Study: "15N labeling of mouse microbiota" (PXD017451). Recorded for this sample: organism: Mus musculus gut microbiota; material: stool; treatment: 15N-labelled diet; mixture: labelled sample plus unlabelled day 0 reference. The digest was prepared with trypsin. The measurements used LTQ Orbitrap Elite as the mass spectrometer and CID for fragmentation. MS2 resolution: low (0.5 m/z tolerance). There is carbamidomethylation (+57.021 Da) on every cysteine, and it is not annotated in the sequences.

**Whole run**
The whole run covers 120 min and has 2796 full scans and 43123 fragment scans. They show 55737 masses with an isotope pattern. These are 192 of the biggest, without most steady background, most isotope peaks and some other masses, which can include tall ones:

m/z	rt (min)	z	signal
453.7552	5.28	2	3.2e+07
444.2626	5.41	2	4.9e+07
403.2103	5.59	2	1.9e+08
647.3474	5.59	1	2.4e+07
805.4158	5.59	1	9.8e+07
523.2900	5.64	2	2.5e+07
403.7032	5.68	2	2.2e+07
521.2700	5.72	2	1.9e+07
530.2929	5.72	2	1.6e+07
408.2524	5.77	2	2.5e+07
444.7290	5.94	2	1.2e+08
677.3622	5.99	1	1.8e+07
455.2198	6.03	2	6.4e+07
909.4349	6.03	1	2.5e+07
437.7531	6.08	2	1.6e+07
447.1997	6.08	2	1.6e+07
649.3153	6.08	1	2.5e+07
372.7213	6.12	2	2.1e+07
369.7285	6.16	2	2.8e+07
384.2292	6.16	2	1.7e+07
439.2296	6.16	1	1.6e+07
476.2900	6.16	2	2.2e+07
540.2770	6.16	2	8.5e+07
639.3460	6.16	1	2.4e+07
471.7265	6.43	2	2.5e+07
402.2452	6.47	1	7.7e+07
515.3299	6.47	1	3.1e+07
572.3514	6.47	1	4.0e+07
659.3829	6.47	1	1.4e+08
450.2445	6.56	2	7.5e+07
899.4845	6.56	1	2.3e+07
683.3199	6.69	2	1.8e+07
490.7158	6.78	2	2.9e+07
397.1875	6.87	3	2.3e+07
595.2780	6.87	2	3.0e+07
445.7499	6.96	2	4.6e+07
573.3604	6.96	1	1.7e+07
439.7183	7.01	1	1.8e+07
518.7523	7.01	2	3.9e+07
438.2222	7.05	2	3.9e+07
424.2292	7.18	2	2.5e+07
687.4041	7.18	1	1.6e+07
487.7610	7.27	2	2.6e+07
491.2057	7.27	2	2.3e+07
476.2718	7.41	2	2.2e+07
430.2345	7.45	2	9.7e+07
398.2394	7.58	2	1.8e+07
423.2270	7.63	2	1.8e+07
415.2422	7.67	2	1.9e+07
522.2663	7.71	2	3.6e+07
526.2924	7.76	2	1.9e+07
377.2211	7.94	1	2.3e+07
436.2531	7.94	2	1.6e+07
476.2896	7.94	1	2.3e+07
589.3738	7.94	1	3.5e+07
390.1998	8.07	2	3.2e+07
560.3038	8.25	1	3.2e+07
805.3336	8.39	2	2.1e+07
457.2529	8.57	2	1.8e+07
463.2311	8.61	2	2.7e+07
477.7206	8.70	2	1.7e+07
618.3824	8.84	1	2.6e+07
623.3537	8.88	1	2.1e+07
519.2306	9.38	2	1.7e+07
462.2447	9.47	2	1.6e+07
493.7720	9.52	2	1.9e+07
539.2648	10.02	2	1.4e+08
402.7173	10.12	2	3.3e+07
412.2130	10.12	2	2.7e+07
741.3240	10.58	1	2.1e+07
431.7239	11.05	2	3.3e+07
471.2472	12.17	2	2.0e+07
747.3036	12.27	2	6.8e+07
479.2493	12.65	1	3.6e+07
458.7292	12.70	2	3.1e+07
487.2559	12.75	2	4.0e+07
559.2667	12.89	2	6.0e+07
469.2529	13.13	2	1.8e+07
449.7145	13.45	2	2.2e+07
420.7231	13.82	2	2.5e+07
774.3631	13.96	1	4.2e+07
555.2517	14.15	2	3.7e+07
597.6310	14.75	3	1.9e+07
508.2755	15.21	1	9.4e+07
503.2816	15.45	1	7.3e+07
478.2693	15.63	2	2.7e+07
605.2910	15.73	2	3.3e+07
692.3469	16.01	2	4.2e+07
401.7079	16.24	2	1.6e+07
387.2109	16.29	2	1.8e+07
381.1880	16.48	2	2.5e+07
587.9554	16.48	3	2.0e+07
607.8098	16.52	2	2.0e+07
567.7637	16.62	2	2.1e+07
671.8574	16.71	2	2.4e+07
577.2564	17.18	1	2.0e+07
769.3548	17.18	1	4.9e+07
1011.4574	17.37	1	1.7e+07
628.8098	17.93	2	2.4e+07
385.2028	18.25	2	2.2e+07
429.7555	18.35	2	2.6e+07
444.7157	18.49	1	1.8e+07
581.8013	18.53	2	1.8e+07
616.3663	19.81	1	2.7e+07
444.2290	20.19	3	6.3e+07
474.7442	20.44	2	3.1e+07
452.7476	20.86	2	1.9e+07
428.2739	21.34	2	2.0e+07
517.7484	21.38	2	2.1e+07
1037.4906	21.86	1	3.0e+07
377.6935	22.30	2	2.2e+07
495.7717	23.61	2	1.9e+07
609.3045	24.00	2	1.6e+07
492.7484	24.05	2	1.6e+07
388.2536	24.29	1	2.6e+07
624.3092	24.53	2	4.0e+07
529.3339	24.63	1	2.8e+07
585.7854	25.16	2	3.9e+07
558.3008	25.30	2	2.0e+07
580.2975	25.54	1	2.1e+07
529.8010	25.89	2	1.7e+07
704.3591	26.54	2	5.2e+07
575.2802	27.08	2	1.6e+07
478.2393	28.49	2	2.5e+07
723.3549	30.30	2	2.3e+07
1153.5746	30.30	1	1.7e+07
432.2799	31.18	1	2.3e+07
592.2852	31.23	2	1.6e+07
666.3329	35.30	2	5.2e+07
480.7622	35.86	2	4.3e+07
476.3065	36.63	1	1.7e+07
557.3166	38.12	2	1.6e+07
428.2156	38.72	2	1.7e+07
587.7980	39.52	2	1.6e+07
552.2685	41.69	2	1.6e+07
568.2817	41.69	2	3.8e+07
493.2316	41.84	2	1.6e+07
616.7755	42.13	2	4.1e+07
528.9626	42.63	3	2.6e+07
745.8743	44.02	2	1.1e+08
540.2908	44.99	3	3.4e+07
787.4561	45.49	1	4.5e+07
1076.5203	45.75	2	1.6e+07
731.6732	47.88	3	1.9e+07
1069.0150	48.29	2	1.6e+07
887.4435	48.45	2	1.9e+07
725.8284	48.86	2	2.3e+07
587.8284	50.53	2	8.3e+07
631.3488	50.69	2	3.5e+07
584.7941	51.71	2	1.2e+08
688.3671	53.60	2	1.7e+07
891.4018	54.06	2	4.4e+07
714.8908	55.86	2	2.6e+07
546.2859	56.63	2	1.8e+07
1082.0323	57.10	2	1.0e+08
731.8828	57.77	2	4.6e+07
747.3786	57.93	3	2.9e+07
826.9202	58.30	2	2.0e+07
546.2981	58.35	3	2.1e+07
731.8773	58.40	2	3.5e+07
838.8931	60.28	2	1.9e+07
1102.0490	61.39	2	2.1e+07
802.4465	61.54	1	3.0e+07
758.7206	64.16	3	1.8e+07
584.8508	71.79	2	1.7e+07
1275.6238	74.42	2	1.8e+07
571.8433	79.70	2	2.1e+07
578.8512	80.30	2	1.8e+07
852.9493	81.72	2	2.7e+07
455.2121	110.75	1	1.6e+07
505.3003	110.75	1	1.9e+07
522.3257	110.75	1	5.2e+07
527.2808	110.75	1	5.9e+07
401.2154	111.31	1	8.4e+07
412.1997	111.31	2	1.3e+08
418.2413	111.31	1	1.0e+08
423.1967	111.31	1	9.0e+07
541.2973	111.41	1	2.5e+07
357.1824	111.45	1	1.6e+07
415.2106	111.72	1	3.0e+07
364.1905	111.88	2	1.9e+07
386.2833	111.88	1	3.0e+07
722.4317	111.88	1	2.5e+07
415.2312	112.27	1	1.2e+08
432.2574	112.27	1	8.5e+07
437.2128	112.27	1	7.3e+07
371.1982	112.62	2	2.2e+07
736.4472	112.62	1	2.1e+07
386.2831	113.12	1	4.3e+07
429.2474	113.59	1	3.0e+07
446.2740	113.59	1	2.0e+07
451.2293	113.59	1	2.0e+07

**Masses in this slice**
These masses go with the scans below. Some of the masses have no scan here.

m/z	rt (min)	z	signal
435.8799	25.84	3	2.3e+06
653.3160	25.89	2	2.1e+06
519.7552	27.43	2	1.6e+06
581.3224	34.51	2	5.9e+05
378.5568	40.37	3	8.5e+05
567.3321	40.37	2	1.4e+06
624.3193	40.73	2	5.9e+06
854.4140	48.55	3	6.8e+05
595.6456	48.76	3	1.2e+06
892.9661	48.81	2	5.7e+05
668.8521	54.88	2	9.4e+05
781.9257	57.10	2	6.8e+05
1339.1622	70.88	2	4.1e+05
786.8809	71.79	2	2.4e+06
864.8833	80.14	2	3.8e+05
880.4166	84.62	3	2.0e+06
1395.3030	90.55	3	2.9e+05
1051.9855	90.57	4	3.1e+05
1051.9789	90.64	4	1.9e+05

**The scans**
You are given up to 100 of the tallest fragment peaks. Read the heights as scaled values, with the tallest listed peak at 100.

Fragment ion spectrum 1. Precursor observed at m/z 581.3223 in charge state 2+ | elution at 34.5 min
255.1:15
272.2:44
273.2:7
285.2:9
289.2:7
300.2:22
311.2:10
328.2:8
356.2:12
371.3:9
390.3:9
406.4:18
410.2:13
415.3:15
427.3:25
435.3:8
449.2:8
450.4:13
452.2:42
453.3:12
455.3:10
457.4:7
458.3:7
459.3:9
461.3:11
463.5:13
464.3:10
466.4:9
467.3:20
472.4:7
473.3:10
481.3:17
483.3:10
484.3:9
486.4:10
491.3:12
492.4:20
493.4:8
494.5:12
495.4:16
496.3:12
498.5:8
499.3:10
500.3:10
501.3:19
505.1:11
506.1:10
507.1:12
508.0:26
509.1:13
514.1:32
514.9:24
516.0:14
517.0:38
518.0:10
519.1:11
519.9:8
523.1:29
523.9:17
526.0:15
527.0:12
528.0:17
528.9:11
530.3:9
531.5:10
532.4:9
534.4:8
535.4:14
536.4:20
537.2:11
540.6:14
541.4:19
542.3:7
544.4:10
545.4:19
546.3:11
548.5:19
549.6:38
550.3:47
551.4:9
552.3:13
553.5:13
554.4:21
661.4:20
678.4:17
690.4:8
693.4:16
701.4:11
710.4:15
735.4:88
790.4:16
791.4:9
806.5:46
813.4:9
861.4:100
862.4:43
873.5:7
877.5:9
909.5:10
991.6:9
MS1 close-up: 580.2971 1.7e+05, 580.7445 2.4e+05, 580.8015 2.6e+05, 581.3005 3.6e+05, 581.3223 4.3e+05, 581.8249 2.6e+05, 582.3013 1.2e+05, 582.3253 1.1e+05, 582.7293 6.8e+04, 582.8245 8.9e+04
Proposed peptide: VANAAGILYNR
How sure: confident
Matched peaks:
m/z 735.4: y_6
m/z 806.5: y_7
m/z 272.2: y_2-NH3
m/z 452.2: y_3
m/z 427.3: b_5
m/z 467.3: b_6-NH3
m/z 678.4: y_5
m/z 693.4: b_8-NH3
m/z 710.4: b_8
m/z 410.2: b_5-NH3
m/z 356.2: b_4
m/z 453.3: y_3 isotope
m/z 877.5: y_8
m/z 285.2: b_3
m/z 991.6: y_9
m/z 328.2: a_4
m/z 289.2: y_2
m/z 873.5: b_9

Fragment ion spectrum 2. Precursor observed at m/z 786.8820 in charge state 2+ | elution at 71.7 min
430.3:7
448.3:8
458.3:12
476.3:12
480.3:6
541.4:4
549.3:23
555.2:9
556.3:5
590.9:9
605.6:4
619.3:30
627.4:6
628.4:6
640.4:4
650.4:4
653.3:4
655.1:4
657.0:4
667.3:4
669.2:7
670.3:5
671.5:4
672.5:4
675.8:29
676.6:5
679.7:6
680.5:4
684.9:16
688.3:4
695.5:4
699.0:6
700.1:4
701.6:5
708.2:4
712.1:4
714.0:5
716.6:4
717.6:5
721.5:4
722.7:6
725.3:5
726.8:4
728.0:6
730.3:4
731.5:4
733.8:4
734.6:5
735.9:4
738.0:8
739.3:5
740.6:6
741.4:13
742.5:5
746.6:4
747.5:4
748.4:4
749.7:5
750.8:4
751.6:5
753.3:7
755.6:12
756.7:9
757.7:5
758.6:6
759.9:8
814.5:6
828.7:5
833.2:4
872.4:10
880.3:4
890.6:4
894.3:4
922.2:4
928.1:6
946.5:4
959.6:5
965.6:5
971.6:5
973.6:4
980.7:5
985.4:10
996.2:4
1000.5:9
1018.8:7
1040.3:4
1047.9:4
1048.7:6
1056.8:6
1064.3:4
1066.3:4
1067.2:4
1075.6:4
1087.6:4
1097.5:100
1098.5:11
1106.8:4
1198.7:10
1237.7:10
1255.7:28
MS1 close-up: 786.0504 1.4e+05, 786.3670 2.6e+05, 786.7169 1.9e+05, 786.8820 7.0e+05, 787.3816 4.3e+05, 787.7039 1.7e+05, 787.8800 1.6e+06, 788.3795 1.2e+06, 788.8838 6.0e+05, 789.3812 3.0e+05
Proposed peptide: GFIGTPQMNFFDAK
How sure: confident
Matched peaks:
m/z 1097.5: y_9
m/z 619.3: y_11-H2O++
m/z 1255.7: y_11
m/z 549.3: y_9++
m/z 684.9: y_12++
m/z 741.4: y_6
m/z 458.3: b_5-H2O
m/z 476.3: b_5
m/z 1098.5: y_9 isotope
m/z 872.4: y_7
m/z 1237.7: y_11-H2O
m/z 1198.7: y_10
m/z 590.9: y_10-H2O++
m/z 1000.5: y_8
m/z 555.2: b_6-H2O
m/z 448.3: a_5
m/z 814.5: b_8-H2O
m/z 627.4: y_5
m/z 480.3: y_4
m/z 742.5: y_6 isotope
m/z 1075.6: b_10-H2O
m/z 946.5: b_9

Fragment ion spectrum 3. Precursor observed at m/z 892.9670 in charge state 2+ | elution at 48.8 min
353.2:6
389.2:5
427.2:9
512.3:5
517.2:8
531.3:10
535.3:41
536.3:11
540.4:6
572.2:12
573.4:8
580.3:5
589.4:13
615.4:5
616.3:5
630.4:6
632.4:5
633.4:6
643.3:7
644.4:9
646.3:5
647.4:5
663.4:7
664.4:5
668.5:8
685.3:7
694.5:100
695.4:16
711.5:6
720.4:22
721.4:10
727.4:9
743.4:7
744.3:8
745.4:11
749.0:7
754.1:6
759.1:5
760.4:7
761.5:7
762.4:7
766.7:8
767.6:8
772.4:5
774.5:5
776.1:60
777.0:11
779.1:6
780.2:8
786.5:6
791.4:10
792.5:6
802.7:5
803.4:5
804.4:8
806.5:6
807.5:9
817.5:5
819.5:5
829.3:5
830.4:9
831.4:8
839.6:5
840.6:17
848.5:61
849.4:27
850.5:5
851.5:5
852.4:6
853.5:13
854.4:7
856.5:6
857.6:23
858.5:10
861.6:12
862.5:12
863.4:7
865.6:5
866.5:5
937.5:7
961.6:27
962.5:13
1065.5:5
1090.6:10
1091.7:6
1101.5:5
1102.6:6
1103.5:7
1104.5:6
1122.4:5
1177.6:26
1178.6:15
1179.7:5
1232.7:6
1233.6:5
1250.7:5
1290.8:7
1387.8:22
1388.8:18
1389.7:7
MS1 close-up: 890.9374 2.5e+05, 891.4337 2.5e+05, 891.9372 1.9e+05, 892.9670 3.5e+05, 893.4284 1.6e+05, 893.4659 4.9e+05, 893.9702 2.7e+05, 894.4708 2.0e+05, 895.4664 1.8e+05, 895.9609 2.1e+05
Proposed peptide: AYYPISEIGAGKPGFSK
How sure: confident
Matched peaks:
m/z 694.5: y_14++
m/z 848.5: y_9
m/z 776.1: y_15++
m/z 535.3: y_5
m/z 849.4: y_9 isotope
m/z 961.6: y_10
m/z 1177.6: y_12
m/z 857.6: y_16++
m/z 720.4: y_7
m/z 1387.8: y_14
m/z 1388.8: y_14 isotope
m/z 695.4: b_6
m/z 1178.6: y_12 isotope
m/z 589.4: y_12++
m/z 962.5: y_10 isotope
m/z 536.3: y_5 isotope
m/z 1090.6: y_11
m/z 791.4: y_8
m/z 721.4: y_7 isotope
m/z 830.4: y_9-H2O
m/z 517.2: y_5-H2O
m/z 937.5: b_8
m/z 1290.8: y_13
m/z 663.4: y_6
m/z 792.5: y_8 isotope
m/z 1091.7: y_11 isotope
m/z 1232.7: b_12-H2O
m/z 1065.5: b_10
m/z 1250.7: b_12
m/z 774.5: y_8-NH3
m/z 580.3: a_5

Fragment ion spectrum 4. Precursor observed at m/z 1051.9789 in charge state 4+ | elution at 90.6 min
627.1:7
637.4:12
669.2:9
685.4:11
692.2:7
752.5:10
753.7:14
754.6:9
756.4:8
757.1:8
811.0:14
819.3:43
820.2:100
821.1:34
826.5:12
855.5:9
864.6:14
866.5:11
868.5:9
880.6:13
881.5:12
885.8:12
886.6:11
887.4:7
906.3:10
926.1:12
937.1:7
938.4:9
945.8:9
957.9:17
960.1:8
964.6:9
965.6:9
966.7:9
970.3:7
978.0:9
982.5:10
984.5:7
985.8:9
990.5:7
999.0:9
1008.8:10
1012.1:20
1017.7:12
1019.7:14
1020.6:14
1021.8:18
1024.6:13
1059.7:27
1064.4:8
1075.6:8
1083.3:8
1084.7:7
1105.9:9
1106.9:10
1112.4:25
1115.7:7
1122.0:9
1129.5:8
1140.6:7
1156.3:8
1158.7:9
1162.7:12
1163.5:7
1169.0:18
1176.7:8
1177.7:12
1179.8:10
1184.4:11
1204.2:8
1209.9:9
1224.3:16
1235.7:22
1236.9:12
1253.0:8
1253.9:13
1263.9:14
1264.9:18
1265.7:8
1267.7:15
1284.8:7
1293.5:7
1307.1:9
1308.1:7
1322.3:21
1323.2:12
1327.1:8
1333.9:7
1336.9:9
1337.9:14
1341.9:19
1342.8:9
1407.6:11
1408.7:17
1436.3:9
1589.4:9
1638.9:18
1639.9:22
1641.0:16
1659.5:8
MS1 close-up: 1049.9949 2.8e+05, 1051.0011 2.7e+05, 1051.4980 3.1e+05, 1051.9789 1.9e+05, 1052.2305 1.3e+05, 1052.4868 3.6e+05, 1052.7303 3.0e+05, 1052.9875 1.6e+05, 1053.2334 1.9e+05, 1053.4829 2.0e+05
Proposed peptide: QLGCGWAVSAPGNAYFGPGSGSIVLDDVACTGHEDYLWR plus a sodium ion in place of a proton (+21.982 Da), site not determined
How sure: possible
Matched peaks:
m/z 1224.3: b_25++
m/z 1263.9: y_23++
m/z 637.4: y_4
m/z 1407.6: y_11
m/z 752.5: y_5
m/z 945.8: b_19++
m/z 1176.7: y_9
m/z 1075.6: y_8

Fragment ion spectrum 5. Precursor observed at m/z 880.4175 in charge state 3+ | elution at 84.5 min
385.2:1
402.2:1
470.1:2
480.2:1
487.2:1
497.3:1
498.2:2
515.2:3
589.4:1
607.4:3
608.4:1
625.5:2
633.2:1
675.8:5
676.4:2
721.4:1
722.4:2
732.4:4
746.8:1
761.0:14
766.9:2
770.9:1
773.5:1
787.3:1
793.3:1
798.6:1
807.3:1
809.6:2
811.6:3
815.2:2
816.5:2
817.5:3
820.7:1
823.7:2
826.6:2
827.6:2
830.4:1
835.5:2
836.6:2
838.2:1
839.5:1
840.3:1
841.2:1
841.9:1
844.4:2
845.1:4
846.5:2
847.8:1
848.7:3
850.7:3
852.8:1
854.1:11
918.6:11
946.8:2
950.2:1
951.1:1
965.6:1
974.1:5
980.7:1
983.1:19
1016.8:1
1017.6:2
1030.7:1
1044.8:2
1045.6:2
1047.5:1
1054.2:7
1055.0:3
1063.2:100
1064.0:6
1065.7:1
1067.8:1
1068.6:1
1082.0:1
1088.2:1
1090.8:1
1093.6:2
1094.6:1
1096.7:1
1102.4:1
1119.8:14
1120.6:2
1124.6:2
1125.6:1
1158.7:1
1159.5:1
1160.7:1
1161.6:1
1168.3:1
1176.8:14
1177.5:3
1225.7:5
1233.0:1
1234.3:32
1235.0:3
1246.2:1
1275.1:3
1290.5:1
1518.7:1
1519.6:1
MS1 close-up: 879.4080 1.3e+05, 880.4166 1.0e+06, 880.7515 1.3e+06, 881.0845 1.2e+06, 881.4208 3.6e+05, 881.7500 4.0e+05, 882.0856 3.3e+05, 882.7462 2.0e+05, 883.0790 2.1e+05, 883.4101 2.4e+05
Proposed peptide: TADNICEEWGLTREELDEFALK
How sure: confident
Matched peaks:
m/z 1063.2: y_17++
m/z 1234.3: y_20++
m/z 983.1: y_16++
m/z 1176.8: b_10 or y_19++
m/z 761.0: y_13++
m/z 1119.8: b_9 or y_18++
m/z 918.6: y_15++
m/z 854.1: y_14++
m/z 1054.2: y_17-H2O++
m/z 835.5: y_7

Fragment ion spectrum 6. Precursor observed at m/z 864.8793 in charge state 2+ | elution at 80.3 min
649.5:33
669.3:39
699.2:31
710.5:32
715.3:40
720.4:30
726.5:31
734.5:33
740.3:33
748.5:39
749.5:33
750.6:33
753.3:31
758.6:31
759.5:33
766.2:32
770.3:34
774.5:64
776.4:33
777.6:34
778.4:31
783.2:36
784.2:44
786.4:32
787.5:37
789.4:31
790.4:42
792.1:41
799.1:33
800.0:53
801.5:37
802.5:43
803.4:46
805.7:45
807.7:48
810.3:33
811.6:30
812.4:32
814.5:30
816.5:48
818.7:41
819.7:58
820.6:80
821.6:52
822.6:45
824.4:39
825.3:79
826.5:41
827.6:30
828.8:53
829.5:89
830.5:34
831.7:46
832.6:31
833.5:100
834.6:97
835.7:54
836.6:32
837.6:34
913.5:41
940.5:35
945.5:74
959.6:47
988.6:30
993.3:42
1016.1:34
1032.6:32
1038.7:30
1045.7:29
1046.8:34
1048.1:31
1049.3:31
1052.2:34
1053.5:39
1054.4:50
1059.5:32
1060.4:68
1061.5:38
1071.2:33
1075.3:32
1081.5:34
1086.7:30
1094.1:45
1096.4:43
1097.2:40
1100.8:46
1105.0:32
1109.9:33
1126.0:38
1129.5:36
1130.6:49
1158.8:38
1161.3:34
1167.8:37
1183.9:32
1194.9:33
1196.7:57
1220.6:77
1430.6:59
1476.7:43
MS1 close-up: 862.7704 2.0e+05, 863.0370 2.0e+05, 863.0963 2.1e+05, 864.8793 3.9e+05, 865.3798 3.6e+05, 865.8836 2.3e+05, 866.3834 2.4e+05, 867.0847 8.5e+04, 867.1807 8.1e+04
Proposed peptide: GIQPICFENACWAY
How sure: likely
Matched peaks:
m/z 1220.6: y_9
m/z 945.5: b_8
m/z 1060.4: y_8
m/z 1430.6: y_11
m/z 1130.6: b_10
m/z 816.5: b_7
m/z 1476.7: b_12
m/z 913.5: y_7
m/z 1061.5: y_8 isotope
m/z 1059.5: b_9

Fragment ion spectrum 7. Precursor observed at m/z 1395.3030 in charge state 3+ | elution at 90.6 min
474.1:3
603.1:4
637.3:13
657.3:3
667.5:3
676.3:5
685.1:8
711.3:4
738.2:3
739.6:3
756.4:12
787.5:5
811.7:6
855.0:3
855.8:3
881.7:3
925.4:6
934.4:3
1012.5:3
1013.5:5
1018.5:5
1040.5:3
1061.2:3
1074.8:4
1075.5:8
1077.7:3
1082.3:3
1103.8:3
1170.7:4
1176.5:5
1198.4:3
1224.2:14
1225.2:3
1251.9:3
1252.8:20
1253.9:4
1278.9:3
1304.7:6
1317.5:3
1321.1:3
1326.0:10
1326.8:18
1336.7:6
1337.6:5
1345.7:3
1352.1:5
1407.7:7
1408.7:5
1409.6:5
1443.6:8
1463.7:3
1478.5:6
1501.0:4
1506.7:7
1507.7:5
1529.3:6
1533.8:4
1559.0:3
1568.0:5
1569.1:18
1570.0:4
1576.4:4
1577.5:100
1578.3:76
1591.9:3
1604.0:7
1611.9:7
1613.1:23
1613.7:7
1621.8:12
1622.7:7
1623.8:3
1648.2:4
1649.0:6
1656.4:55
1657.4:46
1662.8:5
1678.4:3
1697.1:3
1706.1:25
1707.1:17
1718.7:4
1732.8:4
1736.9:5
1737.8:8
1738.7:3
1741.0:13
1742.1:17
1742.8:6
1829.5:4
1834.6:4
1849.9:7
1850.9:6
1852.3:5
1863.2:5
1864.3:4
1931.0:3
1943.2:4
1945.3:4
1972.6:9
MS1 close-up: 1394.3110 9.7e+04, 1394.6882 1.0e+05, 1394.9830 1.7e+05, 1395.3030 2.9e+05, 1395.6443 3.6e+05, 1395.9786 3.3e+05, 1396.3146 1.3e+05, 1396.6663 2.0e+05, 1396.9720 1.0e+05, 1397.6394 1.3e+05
Proposed peptide: QLGCGWAVSAPGN[Deamidated]AYFGPGSGSIVLDDVACTGHEDYLWR
How sure: likely
Matched peaks:
m/z 1577.5: y_29++
m/z 1656.4: y_31++
m/z 1706.1: y_32++
m/z 1613.1: y_30++
m/z 1252.8: y_23++
m/z 1569.1: y_29-H2O++ or y_29-NH3++
m/z 1742.1: y_33++
m/z 1224.2: y_22++
m/z 637.3: y_4
m/z 1621.8: y_13
m/z 756.4: b_7-NH3
m/z 1326.0: y_24++
m/z 1737.8: b_17
m/z 1075.5: y_8
m/z 1849.9: y_15
m/z 1506.7: y_12
m/z 1622.7: y_13 isotope
m/z 1336.7: y_10
m/z 1529.3: y_28++
m/z 1850.9: y_15 isotope
m/z 1507.7: y_12 isotope
m/z 1337.6: y_10 isotope
m/z 1662.8: b_16-H2O
m/z 1013.5: b_10-NH3
m/z 1736.9: y_14
m/z 1533.8: b_15
m/z 1718.7: y_14-H2O
m/z 1738.7: b_17 isotope
m/z 1012.5: b_10-H2O

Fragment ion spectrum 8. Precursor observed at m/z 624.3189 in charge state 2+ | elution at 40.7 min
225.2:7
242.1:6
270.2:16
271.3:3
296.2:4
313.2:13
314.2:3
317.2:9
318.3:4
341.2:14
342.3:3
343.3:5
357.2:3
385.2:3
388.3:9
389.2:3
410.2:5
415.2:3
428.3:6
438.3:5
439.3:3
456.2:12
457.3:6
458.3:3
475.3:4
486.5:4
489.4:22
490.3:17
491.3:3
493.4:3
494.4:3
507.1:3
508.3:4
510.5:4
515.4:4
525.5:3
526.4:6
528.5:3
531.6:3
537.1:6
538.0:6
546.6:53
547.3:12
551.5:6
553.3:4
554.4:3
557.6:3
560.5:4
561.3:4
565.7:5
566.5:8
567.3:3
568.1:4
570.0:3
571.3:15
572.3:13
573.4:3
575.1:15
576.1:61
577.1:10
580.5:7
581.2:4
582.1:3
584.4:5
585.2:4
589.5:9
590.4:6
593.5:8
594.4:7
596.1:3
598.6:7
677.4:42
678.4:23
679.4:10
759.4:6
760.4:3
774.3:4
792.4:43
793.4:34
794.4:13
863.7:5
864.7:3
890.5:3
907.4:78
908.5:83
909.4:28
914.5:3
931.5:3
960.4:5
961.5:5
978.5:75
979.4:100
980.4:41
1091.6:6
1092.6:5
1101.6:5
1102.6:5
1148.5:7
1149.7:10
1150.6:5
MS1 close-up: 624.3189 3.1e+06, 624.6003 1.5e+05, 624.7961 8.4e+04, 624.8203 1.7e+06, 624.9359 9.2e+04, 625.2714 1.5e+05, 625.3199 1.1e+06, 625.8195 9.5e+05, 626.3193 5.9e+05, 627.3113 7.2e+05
Proposed peptide: VGIADDGMTAGLK
How sure: confident
Matched peaks:
m/z 907.4: y_9
m/z 978.5: y_10
m/z 546.6: y_11++
m/z 792.4: y_8
m/z 677.4: y_7
m/z 678.4: y_7 isotope
m/z 489.4: y_5
m/z 270.2: b_3
m/z 575.1: y_12++
m/z 571.3: b_6
m/z 341.2: b_4
m/z 313.2: a_4
m/z 456.2: b_5
m/z 388.3: y_4
m/z 317.2: y_3
m/z 1148.5: y_12
m/z 759.4: b_8
m/z 428.3: a_5
m/z 438.3: b_5-H2O
m/z 1101.6: b_12
m/z 553.3: b_6-H2O
m/z 389.2: y_4 isotope
m/z 760.4: b_8 isotope
m/z 931.5: b_10

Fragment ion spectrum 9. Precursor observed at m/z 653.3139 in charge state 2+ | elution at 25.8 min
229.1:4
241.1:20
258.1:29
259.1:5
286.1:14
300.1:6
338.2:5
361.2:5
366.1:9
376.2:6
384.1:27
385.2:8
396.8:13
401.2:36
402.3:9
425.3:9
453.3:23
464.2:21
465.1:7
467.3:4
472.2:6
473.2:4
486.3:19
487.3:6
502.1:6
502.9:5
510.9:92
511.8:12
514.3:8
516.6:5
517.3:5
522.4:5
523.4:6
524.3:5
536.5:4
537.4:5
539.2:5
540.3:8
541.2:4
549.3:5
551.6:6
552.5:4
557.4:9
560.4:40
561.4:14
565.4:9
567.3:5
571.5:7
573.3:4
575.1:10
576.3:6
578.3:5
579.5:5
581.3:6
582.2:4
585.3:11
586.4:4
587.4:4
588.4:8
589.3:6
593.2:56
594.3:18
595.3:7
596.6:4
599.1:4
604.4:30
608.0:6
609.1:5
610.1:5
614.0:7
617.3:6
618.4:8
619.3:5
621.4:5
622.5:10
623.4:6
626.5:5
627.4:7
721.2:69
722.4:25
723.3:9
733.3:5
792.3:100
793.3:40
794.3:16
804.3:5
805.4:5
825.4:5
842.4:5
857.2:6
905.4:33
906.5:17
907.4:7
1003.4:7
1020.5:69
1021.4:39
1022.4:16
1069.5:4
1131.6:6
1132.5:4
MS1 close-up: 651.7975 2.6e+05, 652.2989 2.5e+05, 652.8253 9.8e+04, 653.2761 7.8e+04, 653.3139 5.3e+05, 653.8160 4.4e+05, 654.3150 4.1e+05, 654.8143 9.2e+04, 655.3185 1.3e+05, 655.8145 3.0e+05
Proposed peptide: WVDIAKECER
How sure: probable
Matched peaks:
m/z 792.3: y_6
m/z 510.9: y_8++
m/z 721.2: y_5
m/z 1020.5: y_8
m/z 593.2: y_4
m/z 560.4: y_9++
m/z 793.3: y_6 isotope
m/z 1021.4: y_8 isotope
m/z 401.2: b_3
m/z 905.4: y_7
m/z 258.1: a_2
m/z 384.1: b_3-NH3
m/z 722.4: y_5 isotope
m/z 453.3: y_7++
m/z 464.2: y_3
m/z 486.3: a_4
m/z 594.3: y_4 isotope
m/z 906.5: y_7 isotope
m/z 286.1: b_2
m/z 396.8: y_6++
m/z 585.3: b_5
m/z 402.3: b_3 isotope
m/z 514.3: b_4
m/z 385.2: b_3-NH3 isotope
m/z 465.1: y_3 isotope
m/z 1003.4: y_8-NH3
m/z 1131.6: b_9
m/z 842.4: b_7
m/z 567.3: b_5-H2O
m/z 825.4: b_7-NH3
m/z 1132.5: b_9 isotope
m/z 586.4: b_5 isotope

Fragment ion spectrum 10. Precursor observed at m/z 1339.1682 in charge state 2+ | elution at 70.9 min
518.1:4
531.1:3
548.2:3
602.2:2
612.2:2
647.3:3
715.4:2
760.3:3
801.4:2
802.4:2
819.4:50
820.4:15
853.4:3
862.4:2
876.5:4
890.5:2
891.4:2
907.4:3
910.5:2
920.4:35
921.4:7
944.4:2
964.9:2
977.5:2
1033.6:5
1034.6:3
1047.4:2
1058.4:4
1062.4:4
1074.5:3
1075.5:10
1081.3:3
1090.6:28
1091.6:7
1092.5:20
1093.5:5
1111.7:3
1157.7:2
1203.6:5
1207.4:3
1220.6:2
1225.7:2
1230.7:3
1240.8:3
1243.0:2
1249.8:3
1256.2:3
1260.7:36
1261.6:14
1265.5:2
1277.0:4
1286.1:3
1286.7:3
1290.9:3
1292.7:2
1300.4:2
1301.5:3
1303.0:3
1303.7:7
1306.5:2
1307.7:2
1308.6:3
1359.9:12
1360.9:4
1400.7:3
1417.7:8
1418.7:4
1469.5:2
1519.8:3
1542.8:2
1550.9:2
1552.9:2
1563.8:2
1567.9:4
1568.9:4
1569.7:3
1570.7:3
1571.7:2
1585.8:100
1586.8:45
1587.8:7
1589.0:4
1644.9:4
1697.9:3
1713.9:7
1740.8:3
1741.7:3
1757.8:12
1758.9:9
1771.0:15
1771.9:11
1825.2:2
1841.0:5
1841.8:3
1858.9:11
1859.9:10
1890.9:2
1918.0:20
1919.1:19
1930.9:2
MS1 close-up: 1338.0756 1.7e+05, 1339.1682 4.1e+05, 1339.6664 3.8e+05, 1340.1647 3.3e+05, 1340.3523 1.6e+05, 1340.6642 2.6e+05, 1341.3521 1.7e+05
Proposed peptide: ICSDNAVFGQPEVGLGITPGFGGTQR
How sure: probable
Matched peaks:
m/z 1585.8: y_16
m/z 819.4: y_8
m/z 1586.8: y_16 isotope
m/z 1260.7: y_13
m/z 920.4: y_9
m/z 1090.6: y_11
m/z 1918.0: y_19
m/z 1092.5: b_10
m/z 1919.1: y_19 isotope
m/z 820.4: y_8 isotope
m/z 1771.0: y_18
m/z 1261.6: y_13 isotope
m/z 1757.8: b_17
m/z 1359.9: y_14
m/z 1858.9: b_18
m/z 1771.9: y_18 isotope
m/z 1859.9: b_18 isotope
m/z 1075.5: b_10-NH3
m/z 1758.9: b_17 isotope
m/z 1417.7: b_13
m/z 1091.6: y_11 isotope
m/z 1713.9: y_17
m/z 921.4: y_9 isotope
m/z 1841.0: b_18-H2O
m/z 1093.5: b_10 isotope
m/z 1033.6: y_10
m/z 1360.9: y_14 isotope
m/z 1418.7: b_13 isotope
m/z 1567.9: y_16-H2O
m/z 1644.9: b_16
m/z 1741.7: b_17-NH3 isotope
m/z 1074.5: b_10-H2O
m/z 907.4: b_8
m/z 1740.8: b_17-NH3
m/z 1034.6: y_10 isotope
m/z 1570.7: b_15-NH3
m/z 647.3: y_6-H2O
m/z 760.3: b_7
m/z 802.4: y_8-NH3
m/z 801.4: y_8-H2O
m/z 1571.7: b_15-NH3 isotope
m/z 890.5: b_8-NH3

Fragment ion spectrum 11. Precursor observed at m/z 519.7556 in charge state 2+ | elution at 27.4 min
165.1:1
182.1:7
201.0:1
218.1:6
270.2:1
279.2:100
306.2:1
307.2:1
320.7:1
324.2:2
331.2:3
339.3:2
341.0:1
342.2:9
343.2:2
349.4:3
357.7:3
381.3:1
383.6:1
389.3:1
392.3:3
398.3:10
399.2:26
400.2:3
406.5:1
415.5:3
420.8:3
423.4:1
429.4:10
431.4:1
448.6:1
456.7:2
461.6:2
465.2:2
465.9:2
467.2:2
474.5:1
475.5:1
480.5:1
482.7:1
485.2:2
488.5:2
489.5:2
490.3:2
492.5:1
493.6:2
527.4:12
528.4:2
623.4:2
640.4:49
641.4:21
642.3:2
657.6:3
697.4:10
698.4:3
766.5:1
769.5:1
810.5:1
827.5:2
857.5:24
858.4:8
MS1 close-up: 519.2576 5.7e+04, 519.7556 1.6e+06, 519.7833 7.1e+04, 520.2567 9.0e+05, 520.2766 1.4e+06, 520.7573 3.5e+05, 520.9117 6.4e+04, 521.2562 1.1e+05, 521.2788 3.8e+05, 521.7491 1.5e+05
Proposed peptide: RLQEIGCY
How sure: confident
Matched peaks:
m/z 640.4: b_5
m/z 399.2: y_3
m/z 857.5: b_7
m/z 527.4: b_4
m/z 429.4: b_7++
m/z 697.4: b_6
m/z 398.3: b_3
m/z 342.2: y_2
m/z 858.4: b_7 isotope
m/z 182.1: y_1
m/z 698.4: b_6 isotope
m/z 400.2: y_3 isotope
m/z 528.4: b_4 isotope

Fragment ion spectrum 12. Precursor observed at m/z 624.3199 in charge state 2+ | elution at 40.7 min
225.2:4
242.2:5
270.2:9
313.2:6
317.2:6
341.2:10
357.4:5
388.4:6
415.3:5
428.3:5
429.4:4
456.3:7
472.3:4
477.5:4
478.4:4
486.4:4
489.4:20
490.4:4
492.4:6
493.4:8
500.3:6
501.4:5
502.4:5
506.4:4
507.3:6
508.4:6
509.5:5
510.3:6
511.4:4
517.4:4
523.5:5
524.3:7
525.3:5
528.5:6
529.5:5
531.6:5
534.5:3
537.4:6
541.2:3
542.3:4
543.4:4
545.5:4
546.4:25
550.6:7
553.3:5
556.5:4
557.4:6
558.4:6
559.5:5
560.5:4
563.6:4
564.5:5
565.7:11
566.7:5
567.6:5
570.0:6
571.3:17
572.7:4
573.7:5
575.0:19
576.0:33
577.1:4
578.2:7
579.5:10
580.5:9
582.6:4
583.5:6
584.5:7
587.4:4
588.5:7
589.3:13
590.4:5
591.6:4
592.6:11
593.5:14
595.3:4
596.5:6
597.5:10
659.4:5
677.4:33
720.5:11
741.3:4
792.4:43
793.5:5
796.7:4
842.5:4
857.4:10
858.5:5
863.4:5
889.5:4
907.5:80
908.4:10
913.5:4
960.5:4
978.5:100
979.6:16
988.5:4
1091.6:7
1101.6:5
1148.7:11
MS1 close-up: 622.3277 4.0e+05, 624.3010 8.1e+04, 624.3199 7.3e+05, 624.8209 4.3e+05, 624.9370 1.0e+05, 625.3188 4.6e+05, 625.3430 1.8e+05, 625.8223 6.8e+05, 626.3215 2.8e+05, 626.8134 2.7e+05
The same precursor as scan 8 and at about the same time. The peaks in common include scan 8's y_5, y_7, y_8, y_9, y_10, y_11++, y_12 and y_12++.
Proposed peptide: VGIADDGMTAGLK
How sure: confident
Matched peaks:
m/z 978.5: y_10
m/z 907.5: y_9
m/z 792.4: y_8
m/z 677.4: y_7
m/z 546.4: y_11++
m/z 489.4: y_5
m/z 575.0: y_12++
m/z 571.3: b_6
m/z 979.6: y_10 isotope
m/z 1148.7: y_12
m/z 908.4: y_9 isotope
m/z 341.2: b_4
m/z 270.2: b_3
m/z 456.3: b_5
m/z 1091.6: y_11
m/z 313.2: a_4
m/z 317.2: y_3
m/z 388.4: y_4
m/z 428.3: a_5
m/z 553.3: b_6-H2O
m/z 793.5: y_8 isotope
m/z 1101.6: b_12
m/z 659.4: y_7-H2O
m/z 490.4: y_5 isotope
m/z 889.5: y_9-H2O
m/z 741.3: b_8-H2O
m/z 913.5: b_10-H2O
m/z 988.5: b_11

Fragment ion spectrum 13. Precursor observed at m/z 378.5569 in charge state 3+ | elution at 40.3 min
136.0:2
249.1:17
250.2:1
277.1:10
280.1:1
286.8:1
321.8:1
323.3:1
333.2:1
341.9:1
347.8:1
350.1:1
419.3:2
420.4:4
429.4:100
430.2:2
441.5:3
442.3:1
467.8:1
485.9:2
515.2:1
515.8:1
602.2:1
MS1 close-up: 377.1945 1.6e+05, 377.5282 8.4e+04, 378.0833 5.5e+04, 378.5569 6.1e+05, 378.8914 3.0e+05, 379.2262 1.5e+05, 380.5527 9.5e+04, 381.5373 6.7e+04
Proposed peptide: YLPDLLSGKK
How sure: confident
Matched peaks:
m/z 429.4: y_8++
m/z 249.1: a_2
m/z 277.1: b_2
m/z 420.4: y_8-H2O++

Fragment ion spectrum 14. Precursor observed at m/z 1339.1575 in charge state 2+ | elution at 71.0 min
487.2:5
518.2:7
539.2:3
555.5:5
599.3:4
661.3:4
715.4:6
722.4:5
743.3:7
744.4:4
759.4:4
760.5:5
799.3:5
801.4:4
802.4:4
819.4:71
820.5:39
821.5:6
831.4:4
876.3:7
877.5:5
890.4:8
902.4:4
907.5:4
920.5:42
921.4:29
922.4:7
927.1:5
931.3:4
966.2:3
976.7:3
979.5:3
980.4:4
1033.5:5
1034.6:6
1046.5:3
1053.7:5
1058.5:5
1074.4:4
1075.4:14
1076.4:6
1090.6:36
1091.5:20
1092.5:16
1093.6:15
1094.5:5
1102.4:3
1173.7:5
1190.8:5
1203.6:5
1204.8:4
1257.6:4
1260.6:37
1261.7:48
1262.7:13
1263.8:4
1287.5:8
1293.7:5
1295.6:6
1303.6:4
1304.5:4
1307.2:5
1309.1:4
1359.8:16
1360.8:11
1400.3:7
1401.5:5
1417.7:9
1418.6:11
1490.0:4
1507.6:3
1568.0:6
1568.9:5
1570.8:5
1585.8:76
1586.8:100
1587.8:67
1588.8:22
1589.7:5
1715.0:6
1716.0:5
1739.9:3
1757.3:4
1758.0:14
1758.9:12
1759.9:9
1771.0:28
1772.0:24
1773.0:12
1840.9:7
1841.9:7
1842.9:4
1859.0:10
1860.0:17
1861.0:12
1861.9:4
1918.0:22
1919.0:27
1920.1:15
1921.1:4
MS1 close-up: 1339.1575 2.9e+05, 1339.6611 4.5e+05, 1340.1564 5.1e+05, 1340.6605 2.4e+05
The same precursor as scan 10 and at about the same time. Recurring here: that scan's y_9, y_10, y_11, y_13, y_14, y_16, y_18 and y_19.
Proposed peptide: ICSDNAVFGQPEVGLGITPGFGGTQR
How sure: confident
Matched peaks:
m/z 1585.8: y_16
m/z 819.4: y_8
m/z 920.5: y_9
m/z 820.5: y_8 isotope
m/z 1260.6: y_13
m/z 1090.6: y_11
m/z 921.4: y_9 isotope
m/z 1771.0: y_18
m/z 1919.0: y_19 isotope
m/z 1772.0: y_18 isotope
m/z 1918.0: y_19
m/z 1091.5: y_11 isotope
m/z 1092.5: b_10
m/z 1359.8: y_14
m/z 1758.0: b_17
m/z 1075.4: b_10-NH3
m/z 1758.9: b_17 isotope
m/z 1360.8: y_14 isotope
m/z 1859.0: b_18
m/z 1417.7: b_13
m/z 890.4: b_8-NH3
m/z 518.2: y_5
m/z 1840.9: b_18-H2O
m/z 743.3: b_7-NH3
m/z 1076.4: b_10-NH3 isotope
m/z 1033.5: y_10
m/z 722.4: y_7
m/z 1203.6: y_12
m/z 1570.8: b_15-NH3
m/z 661.3: b_6
m/z 902.4: y_9-H2O
m/z 802.4: y_8-NH3
m/z 801.4: y_8-H2O
m/z 907.5: b_8
m/z 1739.9: b_17-H2O

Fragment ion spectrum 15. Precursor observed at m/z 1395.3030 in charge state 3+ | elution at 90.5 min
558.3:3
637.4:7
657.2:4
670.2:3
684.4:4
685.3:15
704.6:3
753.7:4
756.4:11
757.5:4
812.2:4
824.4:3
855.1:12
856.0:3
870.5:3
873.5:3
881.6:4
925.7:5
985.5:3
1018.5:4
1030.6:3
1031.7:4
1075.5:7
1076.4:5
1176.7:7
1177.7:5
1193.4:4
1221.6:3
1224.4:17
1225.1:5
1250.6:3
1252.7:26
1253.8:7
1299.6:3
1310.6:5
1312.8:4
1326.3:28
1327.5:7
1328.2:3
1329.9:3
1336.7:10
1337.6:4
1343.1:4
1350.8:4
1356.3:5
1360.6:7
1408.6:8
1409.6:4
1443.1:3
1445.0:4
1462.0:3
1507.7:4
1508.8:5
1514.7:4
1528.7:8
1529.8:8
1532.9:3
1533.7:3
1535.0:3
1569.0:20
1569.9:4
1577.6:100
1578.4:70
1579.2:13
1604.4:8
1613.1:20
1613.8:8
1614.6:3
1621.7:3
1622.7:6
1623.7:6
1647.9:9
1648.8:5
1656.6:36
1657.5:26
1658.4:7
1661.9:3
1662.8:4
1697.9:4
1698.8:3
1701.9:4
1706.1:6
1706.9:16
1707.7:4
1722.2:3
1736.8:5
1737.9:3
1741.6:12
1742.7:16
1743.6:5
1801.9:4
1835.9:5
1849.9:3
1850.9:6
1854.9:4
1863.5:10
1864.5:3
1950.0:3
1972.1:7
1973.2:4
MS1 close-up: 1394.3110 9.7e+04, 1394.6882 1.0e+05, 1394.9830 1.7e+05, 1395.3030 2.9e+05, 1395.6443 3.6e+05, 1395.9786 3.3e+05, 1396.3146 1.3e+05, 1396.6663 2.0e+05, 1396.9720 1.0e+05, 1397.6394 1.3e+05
Proposed peptide: no reliable match

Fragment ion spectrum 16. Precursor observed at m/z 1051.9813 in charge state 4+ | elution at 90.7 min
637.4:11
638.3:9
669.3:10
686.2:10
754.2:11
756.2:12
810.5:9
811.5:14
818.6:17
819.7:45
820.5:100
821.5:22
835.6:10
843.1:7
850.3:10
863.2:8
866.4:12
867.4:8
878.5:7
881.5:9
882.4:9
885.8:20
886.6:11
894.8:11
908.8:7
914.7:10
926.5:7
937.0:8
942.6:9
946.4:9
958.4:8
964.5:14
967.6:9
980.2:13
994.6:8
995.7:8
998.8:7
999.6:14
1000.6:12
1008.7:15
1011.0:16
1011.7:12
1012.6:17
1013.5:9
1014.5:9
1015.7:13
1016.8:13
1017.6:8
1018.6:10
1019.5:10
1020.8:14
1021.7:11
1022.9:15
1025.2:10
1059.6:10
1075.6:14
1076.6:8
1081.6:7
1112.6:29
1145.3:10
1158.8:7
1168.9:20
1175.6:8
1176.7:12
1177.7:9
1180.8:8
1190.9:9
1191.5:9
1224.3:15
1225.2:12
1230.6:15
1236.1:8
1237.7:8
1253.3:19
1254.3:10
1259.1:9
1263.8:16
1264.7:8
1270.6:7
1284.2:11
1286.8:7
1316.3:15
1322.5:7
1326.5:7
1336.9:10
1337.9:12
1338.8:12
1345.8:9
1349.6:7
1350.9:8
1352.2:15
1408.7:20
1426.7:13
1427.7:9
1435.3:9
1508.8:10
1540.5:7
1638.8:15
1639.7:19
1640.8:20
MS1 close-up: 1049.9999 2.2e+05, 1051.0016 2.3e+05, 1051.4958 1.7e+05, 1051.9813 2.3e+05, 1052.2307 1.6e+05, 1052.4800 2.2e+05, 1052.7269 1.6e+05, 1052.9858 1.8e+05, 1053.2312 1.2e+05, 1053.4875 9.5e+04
Proposed peptide: unidentified

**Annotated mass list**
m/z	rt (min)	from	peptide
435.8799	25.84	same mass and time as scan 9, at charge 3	WVDIAKECER
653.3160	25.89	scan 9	WVDIAKECER
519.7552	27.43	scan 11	RLQEIGCY
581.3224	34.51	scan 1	VANAAGILYNR
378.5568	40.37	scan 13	YLPDLLSGKK
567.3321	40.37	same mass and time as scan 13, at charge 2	YLPDLLSGKK
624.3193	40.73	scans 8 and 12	VGIADDGMTAGLK
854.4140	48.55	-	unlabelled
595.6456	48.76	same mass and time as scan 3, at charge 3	AYYPISEIGAGKPGFSK
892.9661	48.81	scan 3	AYYPISEIGAGKPGFSK
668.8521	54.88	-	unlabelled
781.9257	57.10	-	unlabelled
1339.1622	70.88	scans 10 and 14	ICSDNAVFGQPEVGLGITPGFGGTQR
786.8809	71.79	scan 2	GFIGTPQMNFFDAK
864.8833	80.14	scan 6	GIQPICFENACWAY (uncertain)
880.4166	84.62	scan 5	TADNICEEWGLTREELDEFALK
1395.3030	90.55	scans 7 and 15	QLGCGWAVSAPGN[Deamidated]AYFGPGSGSIVLDDVACTGHEDYLWR (uncertain)
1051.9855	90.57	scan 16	unlabelled
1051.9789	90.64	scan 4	QLGCGWAVSAPGNAYFGPGSGSIVLDDVACTGHEDYLWR with a sodium ion in place of a proton (+21.982 Da) (unlocalised) (only a guess)